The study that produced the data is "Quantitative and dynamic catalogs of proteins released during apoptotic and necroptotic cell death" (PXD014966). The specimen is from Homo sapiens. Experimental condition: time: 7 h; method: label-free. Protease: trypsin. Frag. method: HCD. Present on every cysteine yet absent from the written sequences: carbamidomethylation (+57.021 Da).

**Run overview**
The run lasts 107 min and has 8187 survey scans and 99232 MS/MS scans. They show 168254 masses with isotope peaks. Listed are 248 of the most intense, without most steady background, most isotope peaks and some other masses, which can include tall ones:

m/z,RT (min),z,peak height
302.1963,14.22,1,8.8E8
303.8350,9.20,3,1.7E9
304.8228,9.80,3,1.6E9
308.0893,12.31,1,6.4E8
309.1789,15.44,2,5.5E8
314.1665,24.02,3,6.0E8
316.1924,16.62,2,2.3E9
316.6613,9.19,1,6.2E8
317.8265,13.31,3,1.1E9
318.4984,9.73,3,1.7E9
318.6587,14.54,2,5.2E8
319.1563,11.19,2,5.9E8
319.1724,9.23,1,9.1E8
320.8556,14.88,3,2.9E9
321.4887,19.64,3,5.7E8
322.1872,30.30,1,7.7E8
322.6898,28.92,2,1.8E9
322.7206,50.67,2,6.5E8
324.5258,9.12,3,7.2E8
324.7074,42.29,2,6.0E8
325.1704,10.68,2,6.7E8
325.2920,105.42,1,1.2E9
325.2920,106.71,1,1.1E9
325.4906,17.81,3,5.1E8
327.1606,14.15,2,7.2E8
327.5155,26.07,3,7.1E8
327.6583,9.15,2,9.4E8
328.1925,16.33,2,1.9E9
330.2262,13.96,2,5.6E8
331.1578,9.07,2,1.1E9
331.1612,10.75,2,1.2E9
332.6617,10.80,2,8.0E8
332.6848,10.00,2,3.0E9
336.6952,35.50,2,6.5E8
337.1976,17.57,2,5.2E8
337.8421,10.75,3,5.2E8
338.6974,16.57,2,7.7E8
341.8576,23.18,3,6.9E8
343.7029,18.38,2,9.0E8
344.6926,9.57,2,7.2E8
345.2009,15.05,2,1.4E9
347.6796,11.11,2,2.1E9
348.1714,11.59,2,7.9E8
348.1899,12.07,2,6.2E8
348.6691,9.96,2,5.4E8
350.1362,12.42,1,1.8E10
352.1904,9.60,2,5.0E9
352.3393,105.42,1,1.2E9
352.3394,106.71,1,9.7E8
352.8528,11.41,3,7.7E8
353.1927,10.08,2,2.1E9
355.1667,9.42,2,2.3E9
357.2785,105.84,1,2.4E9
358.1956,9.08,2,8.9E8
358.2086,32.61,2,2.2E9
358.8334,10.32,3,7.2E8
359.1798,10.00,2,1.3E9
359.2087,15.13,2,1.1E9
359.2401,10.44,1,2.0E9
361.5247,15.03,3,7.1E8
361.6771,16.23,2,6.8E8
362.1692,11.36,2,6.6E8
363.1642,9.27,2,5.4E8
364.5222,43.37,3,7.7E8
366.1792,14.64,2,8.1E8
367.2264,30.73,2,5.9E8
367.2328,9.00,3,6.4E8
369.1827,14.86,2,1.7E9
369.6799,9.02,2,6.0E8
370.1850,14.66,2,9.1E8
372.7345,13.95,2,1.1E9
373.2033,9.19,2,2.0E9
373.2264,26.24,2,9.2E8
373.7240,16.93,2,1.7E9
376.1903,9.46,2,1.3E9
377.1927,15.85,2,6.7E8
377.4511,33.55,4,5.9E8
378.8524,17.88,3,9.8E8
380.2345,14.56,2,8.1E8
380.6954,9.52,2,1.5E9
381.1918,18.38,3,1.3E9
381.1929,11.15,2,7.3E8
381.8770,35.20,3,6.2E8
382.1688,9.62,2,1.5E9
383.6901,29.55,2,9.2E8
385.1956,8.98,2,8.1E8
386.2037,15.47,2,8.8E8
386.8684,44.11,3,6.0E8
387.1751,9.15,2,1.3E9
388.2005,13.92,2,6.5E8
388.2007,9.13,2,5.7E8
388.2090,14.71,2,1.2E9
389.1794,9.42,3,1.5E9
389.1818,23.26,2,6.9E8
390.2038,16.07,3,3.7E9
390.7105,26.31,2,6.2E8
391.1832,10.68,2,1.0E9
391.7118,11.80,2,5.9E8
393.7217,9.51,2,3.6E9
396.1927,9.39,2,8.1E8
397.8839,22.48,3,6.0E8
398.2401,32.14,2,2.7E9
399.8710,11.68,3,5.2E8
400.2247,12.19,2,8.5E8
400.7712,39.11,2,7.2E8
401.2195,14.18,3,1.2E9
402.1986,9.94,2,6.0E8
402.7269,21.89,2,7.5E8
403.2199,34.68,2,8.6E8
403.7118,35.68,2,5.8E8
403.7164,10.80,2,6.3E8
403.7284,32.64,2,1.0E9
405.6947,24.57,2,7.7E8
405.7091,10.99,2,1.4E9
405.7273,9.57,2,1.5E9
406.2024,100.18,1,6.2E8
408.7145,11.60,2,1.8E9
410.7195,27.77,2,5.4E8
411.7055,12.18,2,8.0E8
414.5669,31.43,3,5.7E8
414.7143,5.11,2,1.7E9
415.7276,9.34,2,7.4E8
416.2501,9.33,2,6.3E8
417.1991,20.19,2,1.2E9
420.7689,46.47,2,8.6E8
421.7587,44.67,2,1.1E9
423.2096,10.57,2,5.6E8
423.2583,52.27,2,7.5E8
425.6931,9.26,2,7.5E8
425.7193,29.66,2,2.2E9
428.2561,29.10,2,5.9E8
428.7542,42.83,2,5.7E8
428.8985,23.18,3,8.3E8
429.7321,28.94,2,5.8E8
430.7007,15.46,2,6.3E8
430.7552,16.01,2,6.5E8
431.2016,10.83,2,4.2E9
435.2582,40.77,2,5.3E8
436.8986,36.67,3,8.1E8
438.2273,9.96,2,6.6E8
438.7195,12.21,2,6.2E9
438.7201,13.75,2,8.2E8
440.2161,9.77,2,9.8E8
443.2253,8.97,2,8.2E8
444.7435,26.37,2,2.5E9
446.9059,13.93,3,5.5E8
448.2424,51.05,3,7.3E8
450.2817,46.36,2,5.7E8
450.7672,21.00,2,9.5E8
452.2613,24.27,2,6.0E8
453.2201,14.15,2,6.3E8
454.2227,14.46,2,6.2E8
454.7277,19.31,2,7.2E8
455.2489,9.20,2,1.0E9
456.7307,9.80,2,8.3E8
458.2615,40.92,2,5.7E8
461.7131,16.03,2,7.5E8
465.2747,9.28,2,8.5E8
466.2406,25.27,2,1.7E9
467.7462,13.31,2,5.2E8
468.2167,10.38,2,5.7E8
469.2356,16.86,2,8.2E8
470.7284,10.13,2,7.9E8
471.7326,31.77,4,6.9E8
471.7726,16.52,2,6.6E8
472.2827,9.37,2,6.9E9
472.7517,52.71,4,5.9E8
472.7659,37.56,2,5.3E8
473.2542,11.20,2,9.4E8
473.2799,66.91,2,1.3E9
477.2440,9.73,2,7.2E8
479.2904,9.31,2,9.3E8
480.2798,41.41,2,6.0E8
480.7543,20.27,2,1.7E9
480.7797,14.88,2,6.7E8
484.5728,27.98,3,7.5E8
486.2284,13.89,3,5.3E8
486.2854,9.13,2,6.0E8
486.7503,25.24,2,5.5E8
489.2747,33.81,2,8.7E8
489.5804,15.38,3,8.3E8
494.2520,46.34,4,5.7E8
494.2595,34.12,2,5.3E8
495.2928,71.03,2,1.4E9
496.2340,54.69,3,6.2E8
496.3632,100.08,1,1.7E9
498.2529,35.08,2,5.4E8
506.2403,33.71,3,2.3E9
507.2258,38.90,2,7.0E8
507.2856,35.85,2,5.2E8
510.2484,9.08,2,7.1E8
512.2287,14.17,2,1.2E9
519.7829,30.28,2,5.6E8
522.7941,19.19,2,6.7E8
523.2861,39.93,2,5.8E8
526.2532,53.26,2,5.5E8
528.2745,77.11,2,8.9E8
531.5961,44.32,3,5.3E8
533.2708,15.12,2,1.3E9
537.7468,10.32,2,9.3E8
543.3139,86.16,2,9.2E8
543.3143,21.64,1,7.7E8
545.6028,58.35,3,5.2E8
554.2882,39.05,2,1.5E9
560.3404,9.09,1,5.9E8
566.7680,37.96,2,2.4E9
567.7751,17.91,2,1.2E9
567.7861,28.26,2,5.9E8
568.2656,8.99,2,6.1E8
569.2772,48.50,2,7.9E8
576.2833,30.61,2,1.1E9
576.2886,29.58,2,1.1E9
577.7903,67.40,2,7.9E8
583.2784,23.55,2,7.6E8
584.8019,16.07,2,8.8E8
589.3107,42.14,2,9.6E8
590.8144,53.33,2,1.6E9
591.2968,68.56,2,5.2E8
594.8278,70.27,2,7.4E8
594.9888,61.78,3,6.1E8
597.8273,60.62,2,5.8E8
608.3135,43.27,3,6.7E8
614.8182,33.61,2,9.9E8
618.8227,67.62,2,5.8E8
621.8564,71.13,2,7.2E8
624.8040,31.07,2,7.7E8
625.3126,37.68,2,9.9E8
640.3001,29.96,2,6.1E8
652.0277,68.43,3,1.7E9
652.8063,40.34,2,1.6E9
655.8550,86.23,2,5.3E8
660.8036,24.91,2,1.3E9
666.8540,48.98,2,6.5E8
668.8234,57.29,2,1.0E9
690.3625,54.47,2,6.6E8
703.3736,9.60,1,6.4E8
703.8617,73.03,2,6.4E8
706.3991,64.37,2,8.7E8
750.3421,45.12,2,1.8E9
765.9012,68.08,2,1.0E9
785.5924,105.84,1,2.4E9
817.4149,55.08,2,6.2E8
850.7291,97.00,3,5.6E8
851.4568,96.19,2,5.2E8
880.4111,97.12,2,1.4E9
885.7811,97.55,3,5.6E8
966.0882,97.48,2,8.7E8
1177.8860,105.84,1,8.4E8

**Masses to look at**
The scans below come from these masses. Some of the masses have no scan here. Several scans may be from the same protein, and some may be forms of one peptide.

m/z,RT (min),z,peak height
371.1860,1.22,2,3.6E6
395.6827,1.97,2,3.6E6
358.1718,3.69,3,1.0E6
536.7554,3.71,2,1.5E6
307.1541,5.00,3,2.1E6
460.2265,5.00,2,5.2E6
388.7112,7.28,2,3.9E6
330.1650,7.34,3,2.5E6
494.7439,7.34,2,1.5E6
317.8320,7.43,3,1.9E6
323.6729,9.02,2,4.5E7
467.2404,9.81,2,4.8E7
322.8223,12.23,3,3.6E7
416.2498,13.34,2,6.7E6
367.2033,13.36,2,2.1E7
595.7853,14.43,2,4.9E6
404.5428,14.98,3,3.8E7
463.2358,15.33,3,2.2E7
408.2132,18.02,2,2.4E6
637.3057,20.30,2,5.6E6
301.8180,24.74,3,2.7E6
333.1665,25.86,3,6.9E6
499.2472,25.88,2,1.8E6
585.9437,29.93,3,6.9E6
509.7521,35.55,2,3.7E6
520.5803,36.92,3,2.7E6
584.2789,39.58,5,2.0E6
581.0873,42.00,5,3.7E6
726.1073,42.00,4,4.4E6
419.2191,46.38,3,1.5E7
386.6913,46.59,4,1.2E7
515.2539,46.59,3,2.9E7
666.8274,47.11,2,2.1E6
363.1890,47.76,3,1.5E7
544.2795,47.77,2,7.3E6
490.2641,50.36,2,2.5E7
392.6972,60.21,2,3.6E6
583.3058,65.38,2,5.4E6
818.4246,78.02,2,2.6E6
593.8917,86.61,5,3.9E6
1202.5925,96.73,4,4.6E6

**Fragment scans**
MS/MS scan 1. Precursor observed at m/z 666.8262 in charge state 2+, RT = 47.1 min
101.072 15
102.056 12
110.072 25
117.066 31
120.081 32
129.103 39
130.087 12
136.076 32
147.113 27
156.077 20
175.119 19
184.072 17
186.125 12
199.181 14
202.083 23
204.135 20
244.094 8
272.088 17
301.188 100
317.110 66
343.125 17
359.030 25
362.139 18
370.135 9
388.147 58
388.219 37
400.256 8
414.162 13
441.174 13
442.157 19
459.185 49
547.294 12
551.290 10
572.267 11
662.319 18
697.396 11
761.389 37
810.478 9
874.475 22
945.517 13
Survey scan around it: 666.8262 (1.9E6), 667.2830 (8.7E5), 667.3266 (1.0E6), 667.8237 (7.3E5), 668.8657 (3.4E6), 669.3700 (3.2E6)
First choice: GAGQ(+0.98)EKVDREDK
Confidence: uncertain
Next best: GAGQEKVDREDK as its M+1 isotope (outside chance)
Source protein: Leucine-rich repeat transmembrane protein CCDC168 (CCDC168, Q8NDH2), if the peptide is right
Identified fragments (best match): 147.113 is y(1) | 547.294 is y(4) | 662.319 is y(5) | 761.389 is y(6) | 572.267 is b(6) | 129.103 is y(1)-H2O | 130.087 is y(1)-NH3 | 101.072 is a(2) | 102.056 is immonium E

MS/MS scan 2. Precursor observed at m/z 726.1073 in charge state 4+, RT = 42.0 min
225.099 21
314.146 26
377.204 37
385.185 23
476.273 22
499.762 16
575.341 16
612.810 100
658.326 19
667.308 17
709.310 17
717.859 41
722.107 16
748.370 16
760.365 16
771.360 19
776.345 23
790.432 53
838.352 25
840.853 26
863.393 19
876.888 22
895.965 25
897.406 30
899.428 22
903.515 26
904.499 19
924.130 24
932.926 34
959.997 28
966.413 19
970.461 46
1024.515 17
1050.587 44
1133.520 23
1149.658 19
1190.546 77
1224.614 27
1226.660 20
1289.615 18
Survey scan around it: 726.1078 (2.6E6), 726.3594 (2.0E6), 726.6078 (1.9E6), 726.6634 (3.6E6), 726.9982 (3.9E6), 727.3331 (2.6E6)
First choice: MPSHQGAEQQQQQHHVFISQVVTEK
Confidence: probable
Source protein: Protein transport protein Sec31A (SEC31A, O94979)
Identified fragments: 377.204 is y(3) | 476.273 is y(4) | 575.341 is y(5) | 790.432 is y(7) | 903.515 is y(8) | 1050.587 is y(9) | 1149.658 is y(10) | 924.130 is y(24)+++ | 709.310 is b(7) | 838.352 is b(8) | 966.413 is b(9) | 876.888 is b(15)++ | 895.965 is y(15)-NH3++ | 959.997 is y(16)-NH3++
Probable co-eluting peptide: NAQAIEDM(+15.99)VGYAQETQHEK (3+, m/z 726.66): 314.146 is b(3) | 385.185 is b(4) | 771.360 is y(6) | 899.428 is y(7) | 970.461 is y(8) | 1133.520 is y(9) | 1190.546 is y(10) | 1289.615 is y(11)

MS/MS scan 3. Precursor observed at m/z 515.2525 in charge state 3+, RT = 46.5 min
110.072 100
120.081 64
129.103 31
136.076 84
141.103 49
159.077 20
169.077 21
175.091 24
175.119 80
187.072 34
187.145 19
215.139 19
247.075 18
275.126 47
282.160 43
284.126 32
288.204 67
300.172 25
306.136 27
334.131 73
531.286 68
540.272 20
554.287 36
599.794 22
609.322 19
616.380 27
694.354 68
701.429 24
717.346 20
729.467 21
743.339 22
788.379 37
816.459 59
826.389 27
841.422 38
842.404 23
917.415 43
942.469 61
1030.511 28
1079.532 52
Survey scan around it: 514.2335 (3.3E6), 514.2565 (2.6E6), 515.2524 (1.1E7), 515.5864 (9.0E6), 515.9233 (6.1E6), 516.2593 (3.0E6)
First choice: PADMVIEAYGHGQR
Confidence: probable
Source protein: Pyridoxal phosphate homeostasis protein (PLPBP, O94903)
Identified fragments: 175.119 is y(1) | 554.287 is y(5) | 717.346 is y(6) | 788.379 is y(7) | 917.415 is y(8) | 1030.511 is y(9) | 284.126 is b(3) | 141.103 is a(2) | 110.072 is immonium H | 136.076 is immonium Y

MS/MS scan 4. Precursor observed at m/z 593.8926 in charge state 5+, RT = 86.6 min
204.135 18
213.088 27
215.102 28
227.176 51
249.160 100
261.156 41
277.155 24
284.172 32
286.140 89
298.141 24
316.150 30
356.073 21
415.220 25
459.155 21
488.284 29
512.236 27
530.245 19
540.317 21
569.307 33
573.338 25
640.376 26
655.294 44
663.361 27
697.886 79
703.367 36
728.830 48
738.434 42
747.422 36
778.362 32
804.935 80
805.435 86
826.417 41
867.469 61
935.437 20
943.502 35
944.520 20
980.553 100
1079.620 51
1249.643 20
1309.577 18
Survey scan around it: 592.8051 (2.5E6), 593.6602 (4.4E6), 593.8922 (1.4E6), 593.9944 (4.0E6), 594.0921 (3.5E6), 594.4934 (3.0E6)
First choice: YIANLGHGLYPDMDPEHVGAFVDAVHK
Confidence: uncertain
Source protein: Uroporphyrinogen decarboxylase (UROD, P06132), if the peptide is right
Identified fragments: 284.172 is y(2) | 569.307 is y(5) | 943.502 is y(9) | 703.367 is y(13)++ | 277.155 is b(2) | 826.417 is b(8) | 249.160 is a(2)
Probable co-eluting peptide: GLDVDSLVIEHIQVNK (3+, m/z 593.66): 261.156 is y(2) | 286.140 is b(3) | 488.284 is y(4) | 867.469 is y(7) | 980.553 is y(8) | 1079.620 is y(9)

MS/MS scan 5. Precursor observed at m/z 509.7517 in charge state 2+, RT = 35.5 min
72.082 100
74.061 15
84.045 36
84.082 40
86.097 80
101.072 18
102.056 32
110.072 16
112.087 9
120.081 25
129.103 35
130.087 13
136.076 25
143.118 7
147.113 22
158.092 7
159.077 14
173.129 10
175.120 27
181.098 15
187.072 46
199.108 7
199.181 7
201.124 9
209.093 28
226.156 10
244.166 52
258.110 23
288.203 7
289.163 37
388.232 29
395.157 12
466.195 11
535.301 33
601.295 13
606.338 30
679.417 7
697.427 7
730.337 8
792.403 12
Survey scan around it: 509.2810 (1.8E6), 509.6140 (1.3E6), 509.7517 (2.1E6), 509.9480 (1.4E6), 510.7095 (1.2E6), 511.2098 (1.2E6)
First choice: EPGEAFVGGR
Confidence: secure
Source protein: NHS-like protein 2 (NHSL2, Q5HYW2)
Identified fragments: 175.120 is y(1) | 289.163 is y(3) | 388.232 is y(4) | 535.301 is y(5) | 606.338 is y(6) | 792.403 is y(8) | 730.337 is b(7) | 158.092 is y(1)-NH3 | 209.093 is b(2)-H2O | 395.157 is b(4)-H2O | 466.195 is b(5)-H2O | 102.056 is a(1) | 199.108 is a(2) | 159.077 is int(GE-CO) | 187.072 is int(GE) | 258.110 is int(GEA) | 72.082 is immonium V | 84.045 is immonium E-H2O | 112.087 is immonium R-NH3 | 120.081 is immonium F

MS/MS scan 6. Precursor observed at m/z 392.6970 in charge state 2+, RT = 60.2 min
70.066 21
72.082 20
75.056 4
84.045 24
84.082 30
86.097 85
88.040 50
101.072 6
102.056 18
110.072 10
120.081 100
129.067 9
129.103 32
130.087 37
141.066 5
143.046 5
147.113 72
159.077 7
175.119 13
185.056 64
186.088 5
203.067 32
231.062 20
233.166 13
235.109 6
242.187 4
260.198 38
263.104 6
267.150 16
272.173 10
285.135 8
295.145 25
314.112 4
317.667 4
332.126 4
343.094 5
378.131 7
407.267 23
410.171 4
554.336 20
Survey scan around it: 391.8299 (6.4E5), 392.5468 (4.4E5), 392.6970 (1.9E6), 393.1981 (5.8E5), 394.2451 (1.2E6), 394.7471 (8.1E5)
First choice: none found

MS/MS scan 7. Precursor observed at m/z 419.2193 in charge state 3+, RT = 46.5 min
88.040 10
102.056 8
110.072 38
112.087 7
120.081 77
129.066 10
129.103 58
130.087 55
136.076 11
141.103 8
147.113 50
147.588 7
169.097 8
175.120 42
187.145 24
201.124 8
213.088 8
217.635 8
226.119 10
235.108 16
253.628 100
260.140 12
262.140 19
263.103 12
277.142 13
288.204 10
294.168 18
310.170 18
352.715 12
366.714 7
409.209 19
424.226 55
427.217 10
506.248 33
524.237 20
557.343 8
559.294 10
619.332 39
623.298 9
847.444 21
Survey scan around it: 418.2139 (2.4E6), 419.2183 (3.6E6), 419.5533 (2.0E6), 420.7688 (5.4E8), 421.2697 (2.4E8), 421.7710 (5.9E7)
First choice: HRPDLIDFDK
Confidence: secure
Source protein: Spectrin beta chain, non-erythrocytic 1 (SPTBN1, Q01082) (or a close relative)
Identified fragments: 147.113 is y(1) | 262.140 is y(2) | 409.209 is y(3) | 524.237 is y(4) | 294.168 is b(2) | 147.588 is b(2)++ | 506.248 is b(4) | 253.628 is b(4)++ | 619.332 is b(5) | 310.170 is b(5)++ | 366.714 is b(6)++ | 847.444 is b(7) | 424.226 is b(7)++ | 129.103 is y(1)-H2O | 130.087 is y(1)-NH3 | 277.142 is b(2)-NH3 | 213.088 is int(PD) | 235.108 is int(DF-CO) | 263.103 is int(DF) | 88.040 is immonium D | 110.072 is immonium H | 112.087 is immonium R-NH3 | 120.081 is immonium F

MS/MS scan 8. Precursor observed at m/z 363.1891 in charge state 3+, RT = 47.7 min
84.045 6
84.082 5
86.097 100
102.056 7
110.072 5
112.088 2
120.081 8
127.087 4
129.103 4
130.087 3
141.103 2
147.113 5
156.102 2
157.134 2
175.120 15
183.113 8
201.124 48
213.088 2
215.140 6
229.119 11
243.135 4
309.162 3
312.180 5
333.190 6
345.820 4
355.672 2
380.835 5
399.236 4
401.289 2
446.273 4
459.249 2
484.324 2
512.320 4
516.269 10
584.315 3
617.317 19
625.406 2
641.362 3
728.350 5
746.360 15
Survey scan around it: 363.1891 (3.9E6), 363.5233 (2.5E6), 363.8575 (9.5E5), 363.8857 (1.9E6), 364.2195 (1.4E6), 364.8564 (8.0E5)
First choice: LDIETGFHR
Confidence: secure
Source protein: Protein SGT1 homolog (SUGT1, Q9Y2Z0)
Identified fragments: 175.120 is y(1) | 312.180 is y(2) | 459.249 is y(3) | 516.269 is y(4) | 617.317 is y(5) | 309.162 is y(5)++ | 746.360 is y(6) | 229.119 is b(2) | 728.350 is y(6)-H2O | 201.124 is a(2) | 215.140 is int(IE-CO) | 243.135 is int(IE) | 84.045 is immonium E-H2O | 86.097 is immonium L/I | 102.056 is immonium E | 110.072 is immonium H | 112.088 is immonium R-NH3 | 120.081 is immonium F

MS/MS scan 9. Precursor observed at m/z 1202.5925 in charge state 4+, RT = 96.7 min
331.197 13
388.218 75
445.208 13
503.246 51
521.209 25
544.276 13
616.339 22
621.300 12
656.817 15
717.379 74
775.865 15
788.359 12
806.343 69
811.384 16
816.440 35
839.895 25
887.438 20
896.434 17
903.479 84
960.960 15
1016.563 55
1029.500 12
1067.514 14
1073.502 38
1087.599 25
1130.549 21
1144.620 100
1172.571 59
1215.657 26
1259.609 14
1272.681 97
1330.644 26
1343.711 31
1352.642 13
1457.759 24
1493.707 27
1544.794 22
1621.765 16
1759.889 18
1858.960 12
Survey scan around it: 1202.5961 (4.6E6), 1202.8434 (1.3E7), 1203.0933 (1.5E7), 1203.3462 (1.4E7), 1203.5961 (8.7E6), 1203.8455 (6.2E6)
First choice: GYAVLGGERGGPEVQQVPAGERPLWFICSGM(+15.99)GTQWRGMGLSLMR
Confidence: outside chance
Next best: EVCQLKELWDTIGMVTSSIHAWETTPWRNINVEAMELECK as its M+3 isotope (outside chance)
Identified fragments (best match): 903.479 is b(9) | 1621.765 is y(14)-H2O | 811.384 is y(14)-H2O++ | 839.895 is y(15)-H2O++

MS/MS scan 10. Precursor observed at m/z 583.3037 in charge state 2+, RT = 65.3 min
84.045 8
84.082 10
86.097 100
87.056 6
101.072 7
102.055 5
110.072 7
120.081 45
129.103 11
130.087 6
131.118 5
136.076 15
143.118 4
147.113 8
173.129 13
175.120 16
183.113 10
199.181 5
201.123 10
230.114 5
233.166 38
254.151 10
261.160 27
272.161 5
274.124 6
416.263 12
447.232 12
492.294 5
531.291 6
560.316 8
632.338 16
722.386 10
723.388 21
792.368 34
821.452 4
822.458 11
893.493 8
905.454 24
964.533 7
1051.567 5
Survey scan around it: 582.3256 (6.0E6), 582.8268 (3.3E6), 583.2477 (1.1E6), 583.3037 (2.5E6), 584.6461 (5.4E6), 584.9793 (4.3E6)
First choice: FLICTDVAAR
Confidence: secure
Source protein: ATP-dependent RNA helicase DDX1 (DDX1, Q92499)
Identified fragments: 175.120 is y(1) | 416.263 is y(4) | 531.291 is y(5) | 632.338 is y(6) | 792.368 is y(7) | 905.454 is y(8) | 261.160 is b(2) | 233.166 is a(2) | 274.124 is int(IC) | 86.097 is immonium L/I | 120.081 is immonium F
Probable co-eluting peptide: LSAAVTEAFVR (2+, m/z 582.32): 201.123 is b(2) | 272.161 is b(3) | 492.294 is y(4) | 722.386 is y(6) | 821.452 is y(7)

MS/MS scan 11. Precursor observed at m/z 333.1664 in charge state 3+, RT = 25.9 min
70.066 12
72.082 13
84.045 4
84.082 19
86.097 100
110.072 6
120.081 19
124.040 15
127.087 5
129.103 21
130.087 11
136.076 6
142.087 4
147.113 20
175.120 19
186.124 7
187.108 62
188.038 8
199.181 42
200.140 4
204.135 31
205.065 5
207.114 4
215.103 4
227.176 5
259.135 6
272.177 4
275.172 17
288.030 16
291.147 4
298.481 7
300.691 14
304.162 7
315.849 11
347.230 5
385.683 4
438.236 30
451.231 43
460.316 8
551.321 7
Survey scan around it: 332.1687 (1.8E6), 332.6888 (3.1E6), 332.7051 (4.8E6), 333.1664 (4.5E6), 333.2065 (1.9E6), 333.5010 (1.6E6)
First choice: ILSSDDYGK
Confidence: probable
Source protein: Spectrin beta chain, non-erythrocytic 1 (SPTBN1, Q01082)
Identified fragments: 147.113 is y(1) | 204.135 is y(2) | 227.176 is b(2) | 129.103 is y(1)-H2O | 130.087 is y(1)-NH3 | 186.124 is y(2)-H2O | 187.108 is y(2)-NH3 | 199.181 is a(2) | 84.082 is immonium K-NH3 | 86.097 is immonium L/I | 136.076 is immonium Y

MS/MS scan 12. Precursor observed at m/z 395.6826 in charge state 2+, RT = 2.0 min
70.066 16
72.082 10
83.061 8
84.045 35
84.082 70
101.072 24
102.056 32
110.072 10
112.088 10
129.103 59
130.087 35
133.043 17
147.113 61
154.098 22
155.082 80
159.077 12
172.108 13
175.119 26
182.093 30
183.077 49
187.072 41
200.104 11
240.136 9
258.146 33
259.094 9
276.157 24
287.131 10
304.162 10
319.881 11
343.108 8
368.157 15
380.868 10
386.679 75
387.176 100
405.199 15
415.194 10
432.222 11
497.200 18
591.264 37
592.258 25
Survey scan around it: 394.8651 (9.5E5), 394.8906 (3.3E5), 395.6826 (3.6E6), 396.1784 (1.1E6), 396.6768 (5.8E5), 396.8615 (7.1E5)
First choice: QAGEEEK
Confidence: secure
Source protein: ATP-binding cassette sub-family F member 1 (ABCF1, Q8NE71)
Identified fragments: 147.113 is y(1) | 276.157 is y(2) | 405.199 is y(3) | 591.264 is y(5) | 200.104 is b(2) | 129.103 is y(1)-H2O | 130.087 is y(1)-NH3 | 258.146 is y(2)-H2O | 287.131 is y(5)-H2O++ | 182.093 is b(2)-H2O | 183.077 is b(2)-NH3 | 368.157 is b(4)-H2O | 497.200 is b(5)-H2O | 101.072 is a(1) | 172.108 is a(2) | 386.679 is precursor-H2O++ | 159.077 is int(GE-CO) | 187.072 is int(GE) | 259.094 is int(EE) | 84.045 is immonium E-H2O | 84.082 is immonium K-NH3 | 102.056 is immonium E

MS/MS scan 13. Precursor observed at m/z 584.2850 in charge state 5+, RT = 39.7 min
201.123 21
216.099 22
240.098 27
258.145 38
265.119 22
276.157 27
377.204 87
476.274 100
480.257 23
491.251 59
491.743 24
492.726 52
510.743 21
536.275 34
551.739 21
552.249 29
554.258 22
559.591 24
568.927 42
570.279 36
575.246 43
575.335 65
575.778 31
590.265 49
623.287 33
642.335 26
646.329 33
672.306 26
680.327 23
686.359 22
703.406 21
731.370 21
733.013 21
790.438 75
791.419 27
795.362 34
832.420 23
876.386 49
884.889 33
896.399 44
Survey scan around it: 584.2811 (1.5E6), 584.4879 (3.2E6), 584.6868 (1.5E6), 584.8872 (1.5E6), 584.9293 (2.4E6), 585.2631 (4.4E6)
Compared with scan 2, the neutral mass is about 15.99 Da heavier. The peaks in common include that scan's y(3), y(4), y(5) and y(7). Moved by the same mass, divided by the ion's charge: scan 2's b(15)++ to 884.889.
First choice: M(+15.99)PSHQGAEQQQQQHHVFISQVVTEK
Confidence: probable
Source protein: Protein transport protein Sec31A (SEC31A, O94979)
Identified fragments: 276.157 is y(2) | 377.204 is y(3) | 476.274 is y(4) | 575.335 is y(5) | 703.406 is y(6) | 790.438 is y(7) | 884.889 is b(15)++ | 590.265 is b(15)+++ | 623.287 is b(16)+++ | 672.306 is b(17)+++ | 258.145 is y(2)-H2O | 876.386 is b(15)-NH3++ | 201.123 is int(IS) | 216.099 is int(SQ)

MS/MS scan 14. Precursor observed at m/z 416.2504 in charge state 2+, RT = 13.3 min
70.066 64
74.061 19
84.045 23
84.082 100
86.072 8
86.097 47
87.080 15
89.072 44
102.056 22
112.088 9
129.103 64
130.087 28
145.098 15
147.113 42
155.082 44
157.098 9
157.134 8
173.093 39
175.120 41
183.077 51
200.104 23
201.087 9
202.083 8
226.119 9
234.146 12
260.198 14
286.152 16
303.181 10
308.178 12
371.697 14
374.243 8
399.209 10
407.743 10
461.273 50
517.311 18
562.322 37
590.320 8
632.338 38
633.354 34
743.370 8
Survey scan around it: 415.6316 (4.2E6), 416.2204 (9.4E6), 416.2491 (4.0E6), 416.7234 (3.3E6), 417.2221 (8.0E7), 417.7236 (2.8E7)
First choice: KLESNLK
Confidence: secure
Source protein: Leucine-rich repeat transmembrane protein CCDC168 (CCDC168, Q8NDH2)
Identified fragments: 147.113 is y(1) | 260.198 is y(2) | 374.243 is y(3) | 461.273 is y(4) | 590.320 is y(5) | 129.103 is y(1)-H2O | 130.087 is y(1)-NH3 | 407.743 is precursor-NH3++ | 84.045 is immonium E-H2O | 84.082 is immonium K-NH3 | 86.097 is immonium L/I | 102.056 is immonium E

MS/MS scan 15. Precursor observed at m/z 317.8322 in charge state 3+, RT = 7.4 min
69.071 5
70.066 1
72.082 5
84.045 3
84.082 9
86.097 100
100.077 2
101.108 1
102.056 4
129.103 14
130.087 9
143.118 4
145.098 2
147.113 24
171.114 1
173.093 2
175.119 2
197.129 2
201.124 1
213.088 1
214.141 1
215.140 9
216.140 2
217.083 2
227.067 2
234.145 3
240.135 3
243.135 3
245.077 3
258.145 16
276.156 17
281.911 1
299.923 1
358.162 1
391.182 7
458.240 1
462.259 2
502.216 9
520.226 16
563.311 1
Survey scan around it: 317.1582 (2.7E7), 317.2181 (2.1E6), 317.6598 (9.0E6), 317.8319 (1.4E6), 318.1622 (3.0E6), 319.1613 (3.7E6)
First choice: TTAAFQQGK
Confidence: uncertain
Source protein: U1 small nuclear ribonucleoprotein C (SNRPC, P09234), if the peptide is right
Identified fragments: 147.113 is y(1) | 129.103 is y(1)-H2O | 130.087 is y(1)-NH3 | 84.045 is immonium Q-NH3 | 84.082 is immonium K-NH3 | 101.108 is immonium K

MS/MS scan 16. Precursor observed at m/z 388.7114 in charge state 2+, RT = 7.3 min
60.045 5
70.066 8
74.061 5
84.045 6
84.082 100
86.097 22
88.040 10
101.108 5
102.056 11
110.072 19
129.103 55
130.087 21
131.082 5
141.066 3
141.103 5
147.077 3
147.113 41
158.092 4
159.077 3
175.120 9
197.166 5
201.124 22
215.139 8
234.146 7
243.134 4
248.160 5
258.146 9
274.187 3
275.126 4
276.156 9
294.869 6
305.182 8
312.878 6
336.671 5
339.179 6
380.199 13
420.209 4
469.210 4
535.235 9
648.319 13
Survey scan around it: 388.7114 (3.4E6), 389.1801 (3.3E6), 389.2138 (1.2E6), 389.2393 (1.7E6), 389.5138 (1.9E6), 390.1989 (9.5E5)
First choice: KLDDASK
Confidence: secure
Source protein: Protein transport protein Sec31A (SEC31A, O94979)
Identified fragments: 147.113 is y(1) | 234.146 is y(2) | 305.182 is y(3) | 420.209 is y(4) | 535.235 is y(5) | 648.319 is y(6) | 129.103 is y(1)-H2O | 130.087 is y(1)-NH3 | 101.108 is a(1) | 380.199 is precursor-NH3++ | 60.045 is immonium S | 84.082 is immonium K-NH3 | 86.097 is immonium L/I | 88.040 is immonium D

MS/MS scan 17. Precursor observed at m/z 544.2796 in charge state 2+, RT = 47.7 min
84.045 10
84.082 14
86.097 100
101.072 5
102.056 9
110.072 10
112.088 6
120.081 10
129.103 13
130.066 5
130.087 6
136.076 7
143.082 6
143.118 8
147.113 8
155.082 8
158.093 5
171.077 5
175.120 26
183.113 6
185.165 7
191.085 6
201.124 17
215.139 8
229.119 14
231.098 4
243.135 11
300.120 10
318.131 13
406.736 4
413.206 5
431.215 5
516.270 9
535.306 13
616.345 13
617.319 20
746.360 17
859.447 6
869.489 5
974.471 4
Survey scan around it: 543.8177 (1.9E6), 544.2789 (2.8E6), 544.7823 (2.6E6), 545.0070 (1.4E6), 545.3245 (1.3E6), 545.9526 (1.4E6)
Same neutral mass as scan 8, at another charge and at about the same time. Recurring here: scan 8's b(2), y(1), y(4), y(5) and y(6).
First choice: LDIETGFHR
Confidence: secure
Source protein: Protein SGT1 homolog (SUGT1, Q9Y2Z0)
Identified fragments: 175.120 is y(1) | 516.270 is y(4) | 617.319 is y(5) | 746.360 is y(6) | 859.447 is y(7) | 974.471 is y(8) | 229.119 is b(2) | 158.093 is y(1)-NH3 | 201.124 is a(2) | 215.139 is int(IE-CO) | 231.098 is int(ET) | 243.135 is int(IE) | 84.045 is immonium E-H2O | 86.097 is immonium L/I | 102.056 is immonium E | 110.072 is immonium H | 112.088 is immonium R-NH3 | 120.081 is immonium F

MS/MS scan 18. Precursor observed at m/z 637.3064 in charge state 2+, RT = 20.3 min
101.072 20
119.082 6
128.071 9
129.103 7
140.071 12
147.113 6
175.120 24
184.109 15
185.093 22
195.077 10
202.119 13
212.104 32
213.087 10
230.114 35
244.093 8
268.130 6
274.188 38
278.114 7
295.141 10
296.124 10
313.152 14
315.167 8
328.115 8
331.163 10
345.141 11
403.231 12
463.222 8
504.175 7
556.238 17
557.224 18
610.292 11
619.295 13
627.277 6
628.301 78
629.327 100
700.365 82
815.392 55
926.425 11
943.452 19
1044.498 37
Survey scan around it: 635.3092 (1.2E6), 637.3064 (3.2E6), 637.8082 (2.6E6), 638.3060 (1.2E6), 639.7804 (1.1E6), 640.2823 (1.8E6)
First choice: QTTQDAPEEVR
Confidence: secure
Source protein: Spliceosome-associated protein CWC15 homolog (CWC15, Q9P013)
Identified fragments: 175.120 is y(1) | 274.188 is y(2) | 403.231 is y(3) | 629.327 is y(5) | 315.167 is y(5)++ | 700.365 is y(6) | 815.392 is y(7) | 943.452 is y(8) | 1044.498 is y(9) | 230.114 is b(2) | 331.163 is b(3) | 926.425 is y(8)-NH3 | 463.222 is y(8)-H2O++ | 212.104 is b(2)-H2O | 213.087 is b(2)-NH3 | 313.152 is b(3)-H2O | 556.238 is b(5)-H2O | 557.224 is b(5)-NH3 | 627.277 is b(6)-H2O | 101.072 is a(1) | 202.119 is a(2) | 628.301 is precursor-H2O++ | 244.093 is int(QD) | 345.141 is int(TQD)

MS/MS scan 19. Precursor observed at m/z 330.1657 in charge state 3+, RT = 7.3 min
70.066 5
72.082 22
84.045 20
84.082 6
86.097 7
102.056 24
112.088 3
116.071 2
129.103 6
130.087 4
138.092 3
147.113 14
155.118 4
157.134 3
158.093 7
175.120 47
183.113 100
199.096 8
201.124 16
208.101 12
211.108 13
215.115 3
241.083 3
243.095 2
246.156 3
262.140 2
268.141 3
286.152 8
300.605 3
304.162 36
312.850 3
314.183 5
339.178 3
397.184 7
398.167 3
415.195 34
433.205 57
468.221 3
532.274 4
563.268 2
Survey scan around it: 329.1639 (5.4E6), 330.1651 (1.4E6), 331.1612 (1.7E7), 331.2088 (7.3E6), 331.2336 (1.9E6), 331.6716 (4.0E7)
First choice: ERAEEQAR
Confidence: probable
Source protein: Spliceosome-associated protein CWC15 homolog (CWC15, Q9P013)
Identified fragments: 175.120 is y(1) | 246.156 is y(2) | 286.152 is b(2) | 158.093 is y(1)-NH3 | 268.141 is b(2)-H2O | 339.178 is b(3)-H2O | 468.221 is b(4)-H2O | 102.056 is a(1) | 84.045 is immonium E-H2O | 112.088 is immonium R-NH3

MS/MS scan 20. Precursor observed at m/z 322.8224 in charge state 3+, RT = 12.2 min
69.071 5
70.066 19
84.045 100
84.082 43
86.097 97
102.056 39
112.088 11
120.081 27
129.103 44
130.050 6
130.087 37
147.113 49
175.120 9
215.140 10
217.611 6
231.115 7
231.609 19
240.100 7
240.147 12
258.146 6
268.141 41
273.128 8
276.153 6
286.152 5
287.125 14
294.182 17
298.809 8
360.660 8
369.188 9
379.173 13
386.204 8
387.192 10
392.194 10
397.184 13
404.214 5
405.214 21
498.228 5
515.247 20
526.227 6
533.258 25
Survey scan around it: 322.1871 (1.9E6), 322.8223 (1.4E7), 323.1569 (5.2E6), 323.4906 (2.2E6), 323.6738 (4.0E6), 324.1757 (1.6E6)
First choice: EREEEFK
Confidence: secure
Source protein: Bcl-2-associated transcription factor 1 (BCLAF1, Q9NYF8)
Identified fragments: 147.113 is y(1) | 294.182 is y(2) | 286.152 is b(2) | 129.103 is y(1)-H2O | 130.087 is y(1)-NH3 | 405.214 is y(3)-H2O | 268.141 is b(2)-H2O | 397.184 is b(3)-H2O | 526.227 is b(4)-H2O | 102.056 is a(1) | 387.192 is a(3) | 84.045 is immonium E-H2O | 84.082 is immonium K-NH3 | 112.088 is immonium R-NH3 | 120.081 is immonium F

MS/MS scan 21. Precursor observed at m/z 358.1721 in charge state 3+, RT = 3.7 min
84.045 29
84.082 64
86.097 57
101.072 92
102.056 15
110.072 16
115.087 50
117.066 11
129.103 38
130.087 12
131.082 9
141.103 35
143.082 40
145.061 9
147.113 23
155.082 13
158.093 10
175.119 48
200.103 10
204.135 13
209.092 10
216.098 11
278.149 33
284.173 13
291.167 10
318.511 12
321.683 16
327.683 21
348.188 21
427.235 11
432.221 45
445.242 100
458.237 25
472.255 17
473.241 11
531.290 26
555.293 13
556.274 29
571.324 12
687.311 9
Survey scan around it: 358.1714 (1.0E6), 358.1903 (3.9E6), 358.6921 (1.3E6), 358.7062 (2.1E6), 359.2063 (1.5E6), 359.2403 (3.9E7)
First choice: ASQVSNSDHK
Confidence: probable
Source protein: N-terminal kinase-like protein (SCYL1, Q96KG9)
Identified fragments: 147.113 is y(1) | 284.173 is y(2) | 200.103 is y(3)++ | 687.311 is y(6) | 473.241 is b(5) | 129.103 is y(1)-H2O | 130.087 is y(1)-NH3 | 131.082 is a(2) | 445.242 is a(5) | 84.045 is immonium Q-NH3 | 84.082 is immonium K-NH3 | 101.072 is immonium Q | 110.072 is immonium H

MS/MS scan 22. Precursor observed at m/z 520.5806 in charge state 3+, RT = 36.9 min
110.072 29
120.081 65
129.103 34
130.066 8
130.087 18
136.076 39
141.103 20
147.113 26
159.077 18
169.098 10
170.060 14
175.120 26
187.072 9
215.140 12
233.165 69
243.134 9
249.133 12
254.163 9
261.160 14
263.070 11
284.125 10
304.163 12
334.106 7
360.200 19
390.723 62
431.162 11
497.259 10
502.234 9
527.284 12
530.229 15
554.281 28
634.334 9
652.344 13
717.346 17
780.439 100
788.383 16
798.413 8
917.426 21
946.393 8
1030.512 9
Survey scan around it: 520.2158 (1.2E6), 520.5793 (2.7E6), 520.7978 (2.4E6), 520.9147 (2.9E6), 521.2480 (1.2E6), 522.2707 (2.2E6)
Relative to scan 3, this peptide measures about 15.98 Da heavier. Recurring here: scan 3's b(3), y(1), y(5), y(6), y(7), y(8) and y(9).
First choice: PADM(+15.99)VIEAYGHGQR
Confidence: secure
Source protein: Pyridoxal phosphate homeostasis protein (PLPBP, O94903)
Identified fragments: 175.120 is y(1) | 360.200 is y(3) | 497.259 is y(4) | 249.133 is y(4)++ | 554.281 is y(5) | 717.346 is y(6) | 788.383 is y(7) | 917.426 is y(8) | 1030.512 is y(9) | 169.098 is b(2) | 284.125 is b(3) | 431.162 is b(4) | 530.229 is b(5) | 141.103 is a(2) | 502.234 is a(5) | 334.106 is int(ADM(+15.99)) | 110.072 is immonium H | 136.076 is immonium Y

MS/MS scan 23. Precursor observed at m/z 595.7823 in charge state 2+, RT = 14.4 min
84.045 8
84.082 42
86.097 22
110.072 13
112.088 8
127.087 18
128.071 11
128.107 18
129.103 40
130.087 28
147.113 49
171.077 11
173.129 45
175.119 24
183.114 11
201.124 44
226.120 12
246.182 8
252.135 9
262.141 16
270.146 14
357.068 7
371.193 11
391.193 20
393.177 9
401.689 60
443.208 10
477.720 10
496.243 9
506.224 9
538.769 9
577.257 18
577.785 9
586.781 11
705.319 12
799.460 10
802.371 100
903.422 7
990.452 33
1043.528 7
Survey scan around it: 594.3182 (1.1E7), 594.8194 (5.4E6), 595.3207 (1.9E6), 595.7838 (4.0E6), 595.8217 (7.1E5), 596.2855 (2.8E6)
First choice: VTSTPQADSER
Confidence: probable
Source protein: NHS-like protein 2 (NHSL2, Q5HYW2)
Identified fragments: 175.119 is y(1) | 391.193 is y(3) | 506.224 is y(4) | 577.257 is y(5) | 705.319 is y(6) | 802.371 is y(7) | 401.689 is y(7)++ | 903.422 is y(8) | 990.452 is y(9) | 201.124 is b(2) | 393.177 is y(7)-NH3++ | 443.208 is y(8)-H2O++ | 183.114 is b(2)-H2O | 270.146 is b(3)-H2O | 371.193 is b(4)-H2O | 173.129 is a(2) | 586.781 is precursor-H2O++ | 226.120 is int(PQ) | 84.045 is immonium E-H2O | 112.088 is immonium R-NH3

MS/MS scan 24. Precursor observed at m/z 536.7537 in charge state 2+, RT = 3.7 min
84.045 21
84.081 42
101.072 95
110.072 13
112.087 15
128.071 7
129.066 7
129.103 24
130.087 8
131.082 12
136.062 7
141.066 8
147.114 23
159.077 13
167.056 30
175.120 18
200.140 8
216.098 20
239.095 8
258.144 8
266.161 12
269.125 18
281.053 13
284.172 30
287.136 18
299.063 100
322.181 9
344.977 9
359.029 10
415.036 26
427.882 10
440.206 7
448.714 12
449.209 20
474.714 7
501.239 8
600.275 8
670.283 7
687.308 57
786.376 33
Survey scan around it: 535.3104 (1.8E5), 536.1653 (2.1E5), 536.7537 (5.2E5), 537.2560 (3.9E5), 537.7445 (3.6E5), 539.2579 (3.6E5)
Same neutral mass as scan 21, in a different charge state and at about the same time. Shared peaks include scan 21's y(1), y(2) and y(6).
First choice: ASQVSNSDHK
Confidence: secure
Source protein: N-terminal kinase-like protein (SCYL1, Q96KG9)
Identified fragments: 147.114 is y(1) | 284.172 is y(2) | 600.275 is y(5) | 687.308 is y(6) | 786.376 is y(7) | 501.239 is y(9)++ | 159.077 is b(2) | 287.136 is b(3) | 129.103 is y(1)-H2O | 130.087 is y(1)-NH3 | 266.161 is y(2)-H2O | 670.283 is y(6)-NH3 | 448.714 is y(8)-H2O++ | 449.209 is y(8)-NH3++ | 141.066 is b(2)-H2O | 269.125 is b(3)-H2O | 131.082 is a(2) | 84.045 is immonium Q-NH3 | 84.081 is immonium K-NH3 | 101.072 is immonium Q | 110.072 is immonium H

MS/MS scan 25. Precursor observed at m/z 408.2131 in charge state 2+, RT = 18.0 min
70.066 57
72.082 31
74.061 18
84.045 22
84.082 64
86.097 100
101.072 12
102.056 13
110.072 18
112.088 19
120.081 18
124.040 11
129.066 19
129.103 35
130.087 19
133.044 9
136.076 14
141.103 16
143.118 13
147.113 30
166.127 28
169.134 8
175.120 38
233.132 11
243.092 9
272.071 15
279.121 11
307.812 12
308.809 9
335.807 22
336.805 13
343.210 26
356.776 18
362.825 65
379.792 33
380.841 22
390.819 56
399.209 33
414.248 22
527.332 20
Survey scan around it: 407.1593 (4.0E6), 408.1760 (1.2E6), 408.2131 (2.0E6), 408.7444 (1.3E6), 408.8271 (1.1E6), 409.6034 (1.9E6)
First choice: QCLAPAR
Confidence: secure
Source protein: ATP-binding cassette sub-family D member 1 (ABCD1, P33897)
Identified fragments: 175.120 is y(1) | 343.210 is y(3) | 414.248 is y(4) | 527.332 is y(5) | 272.071 is b(2)-NH3 | 101.072 is a(1) | 399.209 is precursor-H2O++ | 70.066 is immonium P | 84.045 is immonium Q-NH3 | 86.097 is immonium L/I | 112.088 is immonium R-NH3 | 133.044 is immonium C(cam)

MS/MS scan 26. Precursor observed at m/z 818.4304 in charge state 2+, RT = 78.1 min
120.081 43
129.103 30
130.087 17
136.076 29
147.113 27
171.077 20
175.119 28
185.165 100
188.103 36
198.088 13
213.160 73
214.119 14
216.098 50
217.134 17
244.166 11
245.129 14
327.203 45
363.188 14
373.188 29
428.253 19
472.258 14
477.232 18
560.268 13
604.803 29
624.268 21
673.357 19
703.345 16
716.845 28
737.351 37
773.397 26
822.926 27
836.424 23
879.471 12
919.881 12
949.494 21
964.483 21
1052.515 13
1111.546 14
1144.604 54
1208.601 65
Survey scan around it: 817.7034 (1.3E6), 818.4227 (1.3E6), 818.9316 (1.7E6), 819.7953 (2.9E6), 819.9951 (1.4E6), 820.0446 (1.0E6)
First choice: IVNTPFQVLM(+15.99)NSEK
Confidence: probable
Source protein: Transmembrane 9 superfamily member 4 (TM9SF4, Q92544)
Identified fragments: 147.113 is y(1) | 363.188 is y(3) | 477.232 is y(4) | 624.268 is y(5) | 737.351 is y(6) | 836.424 is y(7) | 964.483 is y(8) | 1111.546 is y(9) | 1208.601 is y(10) | 604.803 is y(10)++ | 213.160 is b(2) | 327.203 is b(3) | 428.253 is b(4) | 129.103 is y(1)-H2O | 130.087 is y(1)-NH3 | 560.268 is y(5)-CH4SO | 673.357 is y(6)-CH4SO | 1144.604 is y(10)-CH4SO | 703.345 is y(12)-H2O++ | 185.165 is a(2) | 188.103 is int(NT-CO) | 198.088 is int(NT-H2O) | 214.119 is int(VN) | 216.098 is int(NT) | 217.134 is int(PF-CO) | 245.129 is int(PF) | 373.188 is int(PFQ) | 472.258 is int(PFQV) | 120.081 is immonium F

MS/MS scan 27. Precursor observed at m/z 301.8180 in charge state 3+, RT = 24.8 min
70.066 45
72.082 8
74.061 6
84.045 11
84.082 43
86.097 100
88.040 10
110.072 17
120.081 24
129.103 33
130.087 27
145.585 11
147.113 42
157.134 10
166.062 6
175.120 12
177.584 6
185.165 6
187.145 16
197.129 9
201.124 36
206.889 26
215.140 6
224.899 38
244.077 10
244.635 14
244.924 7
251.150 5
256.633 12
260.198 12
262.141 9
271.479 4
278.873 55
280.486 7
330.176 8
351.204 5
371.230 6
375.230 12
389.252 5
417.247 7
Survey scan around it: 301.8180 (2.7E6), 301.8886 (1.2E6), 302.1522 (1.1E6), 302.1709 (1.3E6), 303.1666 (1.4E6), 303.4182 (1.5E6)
First choice: PM(+15.99)HDFLK
Confidence: uncertain
Source protein: Surfeit locus protein 4 (SURF4, O15260), if the peptide is right
Identified fragments: 147.113 is y(1) | 74.061 is y(1)++ | 260.198 is y(2) | 330.176 is y(5)++ | 129.103 is y(1)-H2O | 130.087 is y(1)-NH3 | 389.252 is y(3)-H2O | 280.486 is precursor-CH4SO+++ | 70.066 is immonium P | 84.082 is immonium K-NH3 | 86.097 is immonium L/I | 88.040 is immonium D | 110.072 is immonium H | 120.081 is immonium F

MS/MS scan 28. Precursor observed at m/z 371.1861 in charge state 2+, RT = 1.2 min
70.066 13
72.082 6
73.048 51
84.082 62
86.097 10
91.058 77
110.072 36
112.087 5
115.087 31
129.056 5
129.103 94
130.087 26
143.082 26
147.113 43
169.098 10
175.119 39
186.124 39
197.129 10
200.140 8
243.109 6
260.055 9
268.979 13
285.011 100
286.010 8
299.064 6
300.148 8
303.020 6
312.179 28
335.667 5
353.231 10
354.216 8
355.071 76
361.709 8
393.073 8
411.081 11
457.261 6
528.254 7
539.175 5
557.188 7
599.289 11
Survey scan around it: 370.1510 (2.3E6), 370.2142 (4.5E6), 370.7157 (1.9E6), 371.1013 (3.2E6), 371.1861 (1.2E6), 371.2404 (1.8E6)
First choice: AAATDHR
Confidence: secure
Source protein: Elongation factor G, mitochondrial (GFM1, Q96RP9)
Identified fragments: 175.119 is y(1) | 312.179 is y(2) | 528.254 is y(4) | 599.289 is y(5) | 300.148 is y(5)++ | 335.667 is y(6)++ | 143.082 is b(2) | 115.087 is a(2) | 186.124 is a(3) | 110.072 is immonium H | 112.087 is immonium R-NH3

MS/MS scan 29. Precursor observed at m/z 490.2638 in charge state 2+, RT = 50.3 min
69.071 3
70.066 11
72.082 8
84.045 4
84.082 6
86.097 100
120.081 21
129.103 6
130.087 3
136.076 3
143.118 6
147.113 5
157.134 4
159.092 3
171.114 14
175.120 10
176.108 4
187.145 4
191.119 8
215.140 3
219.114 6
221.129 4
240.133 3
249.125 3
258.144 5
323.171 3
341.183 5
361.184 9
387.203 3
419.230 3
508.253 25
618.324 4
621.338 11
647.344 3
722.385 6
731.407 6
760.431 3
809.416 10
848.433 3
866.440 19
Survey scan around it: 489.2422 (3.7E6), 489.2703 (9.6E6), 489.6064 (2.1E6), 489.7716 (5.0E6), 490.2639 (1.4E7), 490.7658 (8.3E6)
First choice: IGSTIFGER
Confidence: secure
Source protein: Pyridoxal phosphate homeostasis protein (PLPBP, O94903)
Identified fragments: 175.120 is y(1) | 361.184 is y(3) | 508.253 is y(4) | 621.338 is y(5) | 722.385 is y(6) | 809.416 is y(7) | 866.440 is y(8) | 171.114 is b(2) | 258.144 is b(3) | 848.433 is y(8)-H2O | 240.133 is b(3)-H2O | 341.183 is b(4)-H2O | 143.118 is a(2) | 187.145 is int(TI-CO) | 215.140 is int(TI) | 419.230 is int(TIFG) | 84.045 is immonium E-H2O | 86.097 is immonium L/I | 120.081 is immonium F

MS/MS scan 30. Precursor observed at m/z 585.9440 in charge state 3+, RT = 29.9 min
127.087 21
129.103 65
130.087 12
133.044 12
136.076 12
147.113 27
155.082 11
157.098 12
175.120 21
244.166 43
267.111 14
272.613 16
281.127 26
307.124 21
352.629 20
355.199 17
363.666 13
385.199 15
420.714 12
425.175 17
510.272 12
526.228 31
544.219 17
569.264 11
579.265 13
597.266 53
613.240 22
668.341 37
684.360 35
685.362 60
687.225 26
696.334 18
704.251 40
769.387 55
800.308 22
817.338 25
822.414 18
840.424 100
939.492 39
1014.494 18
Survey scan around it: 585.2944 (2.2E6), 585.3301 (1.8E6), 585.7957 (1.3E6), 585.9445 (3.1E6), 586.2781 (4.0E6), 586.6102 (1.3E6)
First choice: GPM(+15.99)NQCLVATGTHEPK
Confidence: probable
Source protein: Urokinase plasminogen activator surface receptor (PLAUR, Q03405)
Identified fragments: 147.113 is y(1) | 244.166 is y(2) | 510.272 is y(4) | 668.341 is y(6) | 769.387 is y(7) | 385.199 is y(7)++ | 840.424 is y(8) | 420.714 is y(8)++ | 939.492 is y(9) | 155.082 is b(2) | 544.219 is b(5) | 704.251 is b(6) | 817.338 is b(7) | 129.103 is y(1)-H2O | 130.087 is y(1)-NH3 | 355.199 is y(3)-H2O | 822.414 is y(8)-H2O | 687.225 is b(6)-NH3 | 800.308 is b(7)-NH3 | 127.087 is a(2) | 267.111 is int(HE) | 133.044 is immonium C(cam)

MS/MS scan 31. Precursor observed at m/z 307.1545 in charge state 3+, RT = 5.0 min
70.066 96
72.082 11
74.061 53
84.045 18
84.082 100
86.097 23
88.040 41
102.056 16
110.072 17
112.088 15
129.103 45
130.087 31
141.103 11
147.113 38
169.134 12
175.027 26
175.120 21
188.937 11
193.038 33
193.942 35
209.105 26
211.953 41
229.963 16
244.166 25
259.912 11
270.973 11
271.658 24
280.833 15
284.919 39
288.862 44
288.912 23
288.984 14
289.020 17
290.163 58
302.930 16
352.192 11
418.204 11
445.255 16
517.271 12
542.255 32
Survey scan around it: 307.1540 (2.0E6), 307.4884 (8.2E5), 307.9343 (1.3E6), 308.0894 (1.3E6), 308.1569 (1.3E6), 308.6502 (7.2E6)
First choice: DTRPSSEK
Confidence: probable
Source protein: Phosphoacetylglucosamine mutase (PGM3, O95394)
Identified fragments: 147.113 is y(1) | 74.061 is y(1)++ | 352.192 is y(6)++ | 129.103 is y(1)-H2O | 130.087 is y(1)-NH3 | 88.040 is a(1) | 70.066 is immonium P | 84.045 is immonium E-H2O | 84.082 is immonium K-NH3 | 102.056 is immonium E | 112.088 is immonium R-NH3

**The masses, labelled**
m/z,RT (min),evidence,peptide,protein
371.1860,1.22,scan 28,AAATDHR,GFM1
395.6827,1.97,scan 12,QAGEEEK,ABCF1
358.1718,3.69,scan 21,ASQVSNSDHK,SCYL1
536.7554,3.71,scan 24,ASQVSNSDHK,SCYL1
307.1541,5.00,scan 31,DTRPSSEK,PGM3
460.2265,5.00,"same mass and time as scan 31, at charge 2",DTRPSSEK,PGM3
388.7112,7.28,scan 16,KLDDASK,SEC31A
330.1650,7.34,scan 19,ERAEEQAR,CWC15
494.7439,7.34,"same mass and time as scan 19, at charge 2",ERAEEQAR,CWC15
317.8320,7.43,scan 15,TTAAFQQGK (only a guess),"SNRPC, if the peptide is right"
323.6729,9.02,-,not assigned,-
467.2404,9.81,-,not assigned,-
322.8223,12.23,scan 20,EREEEFK,BCLAF1
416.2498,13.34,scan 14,KLESNLK,CCDC168
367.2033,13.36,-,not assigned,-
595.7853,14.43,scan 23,VTSTPQADSER,NHSL2
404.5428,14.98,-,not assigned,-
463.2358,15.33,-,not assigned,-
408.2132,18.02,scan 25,QCLAPAR,ABCD1
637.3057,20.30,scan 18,QTTQDAPEEVR,CWC15
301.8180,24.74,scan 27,PM(+15.99)HDFLK (only a guess),"SURF4, if the peptide is right"
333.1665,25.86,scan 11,ILSSDDYGK,SPTBN1
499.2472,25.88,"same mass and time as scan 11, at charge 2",ILSSDDYGK,SPTBN1
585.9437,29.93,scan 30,GPM(+15.99)NQCLVATGTHEPK,PLAUR
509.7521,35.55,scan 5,EPGEAFVGGR,NHSL2
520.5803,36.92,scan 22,PADM(+15.99)VIEAYGHGQR,PLPBP
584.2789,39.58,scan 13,M(+15.99)PSHQGAEQQQQQHHVFISQVVTEK,SEC31A
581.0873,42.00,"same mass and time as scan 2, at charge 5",MPSHQGAEQQQQQHHVFISQVVTEK,SEC31A
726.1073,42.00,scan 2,MPSHQGAEQQQQQHHVFISQVVTEK,SEC31A
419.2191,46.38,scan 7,HRPDLIDFDK,SPTBN1 (or a close relative)
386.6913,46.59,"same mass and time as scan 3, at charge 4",PADMVIEAYGHGQR,PLPBP
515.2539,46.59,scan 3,PADMVIEAYGHGQR,PLPBP
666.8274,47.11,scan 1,GAGQ(+0.98)EKVDREDK (only a guess),"CCDC168, if the peptide is right"
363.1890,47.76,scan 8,LDIETGFHR,SUGT1
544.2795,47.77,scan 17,LDIETGFHR,SUGT1
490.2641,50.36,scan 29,IGSTIFGER,PLPBP
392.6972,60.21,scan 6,not assigned,-
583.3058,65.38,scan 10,FLICTDVAAR,DDX1
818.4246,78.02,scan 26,IVNTPFQVLM(+15.99)NSEK,TM9SF4
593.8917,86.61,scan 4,YIANLGHGLYPDMDPEHVGAFVDAVHK (uncertain),"UROD, if the peptide is right"
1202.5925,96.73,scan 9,GYAVLGGERGGPEVQQVPAGERPLWFICSGM(+15.99)GTQWRGMGLSLMR (only a guess),-

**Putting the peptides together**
- Scans 2, 13 and 16: 2 peptides of Protein transport protein Sec31A (SEC31A, O94979). These scans cover residues 412-436 and 1142-1148 of its 1220 residues.
- Scans 3, 22 and 29: 2 peptides of Pyridoxal phosphate homeostasis protein (PLPBP, O94903). These scans cover residues 50-63 and 242-250 of its 275 residues.
- Scans 5 and 23: 2 peptides of NHS-like protein 2 (NHSL2, Q5HYW2). These scans cover residues 1059-1069 and 1129-1138 of its 1225 residues.
- Scans 7 and 11: 2 peptides of Spectrin beta chain, non-erythrocytic 1 (SPTBN1, Q01082). These scans cover residues 215-224 and 660-668 of its 2364 residues. 1 of the peptides could also come from a close relative.
- Scans 18 and 19: 2 peptides of Spliceosome-associated protein CWC15 homolog (CWC15, Q9P013). These scans cover residues 45-55 and 139-146 of its 229 residues.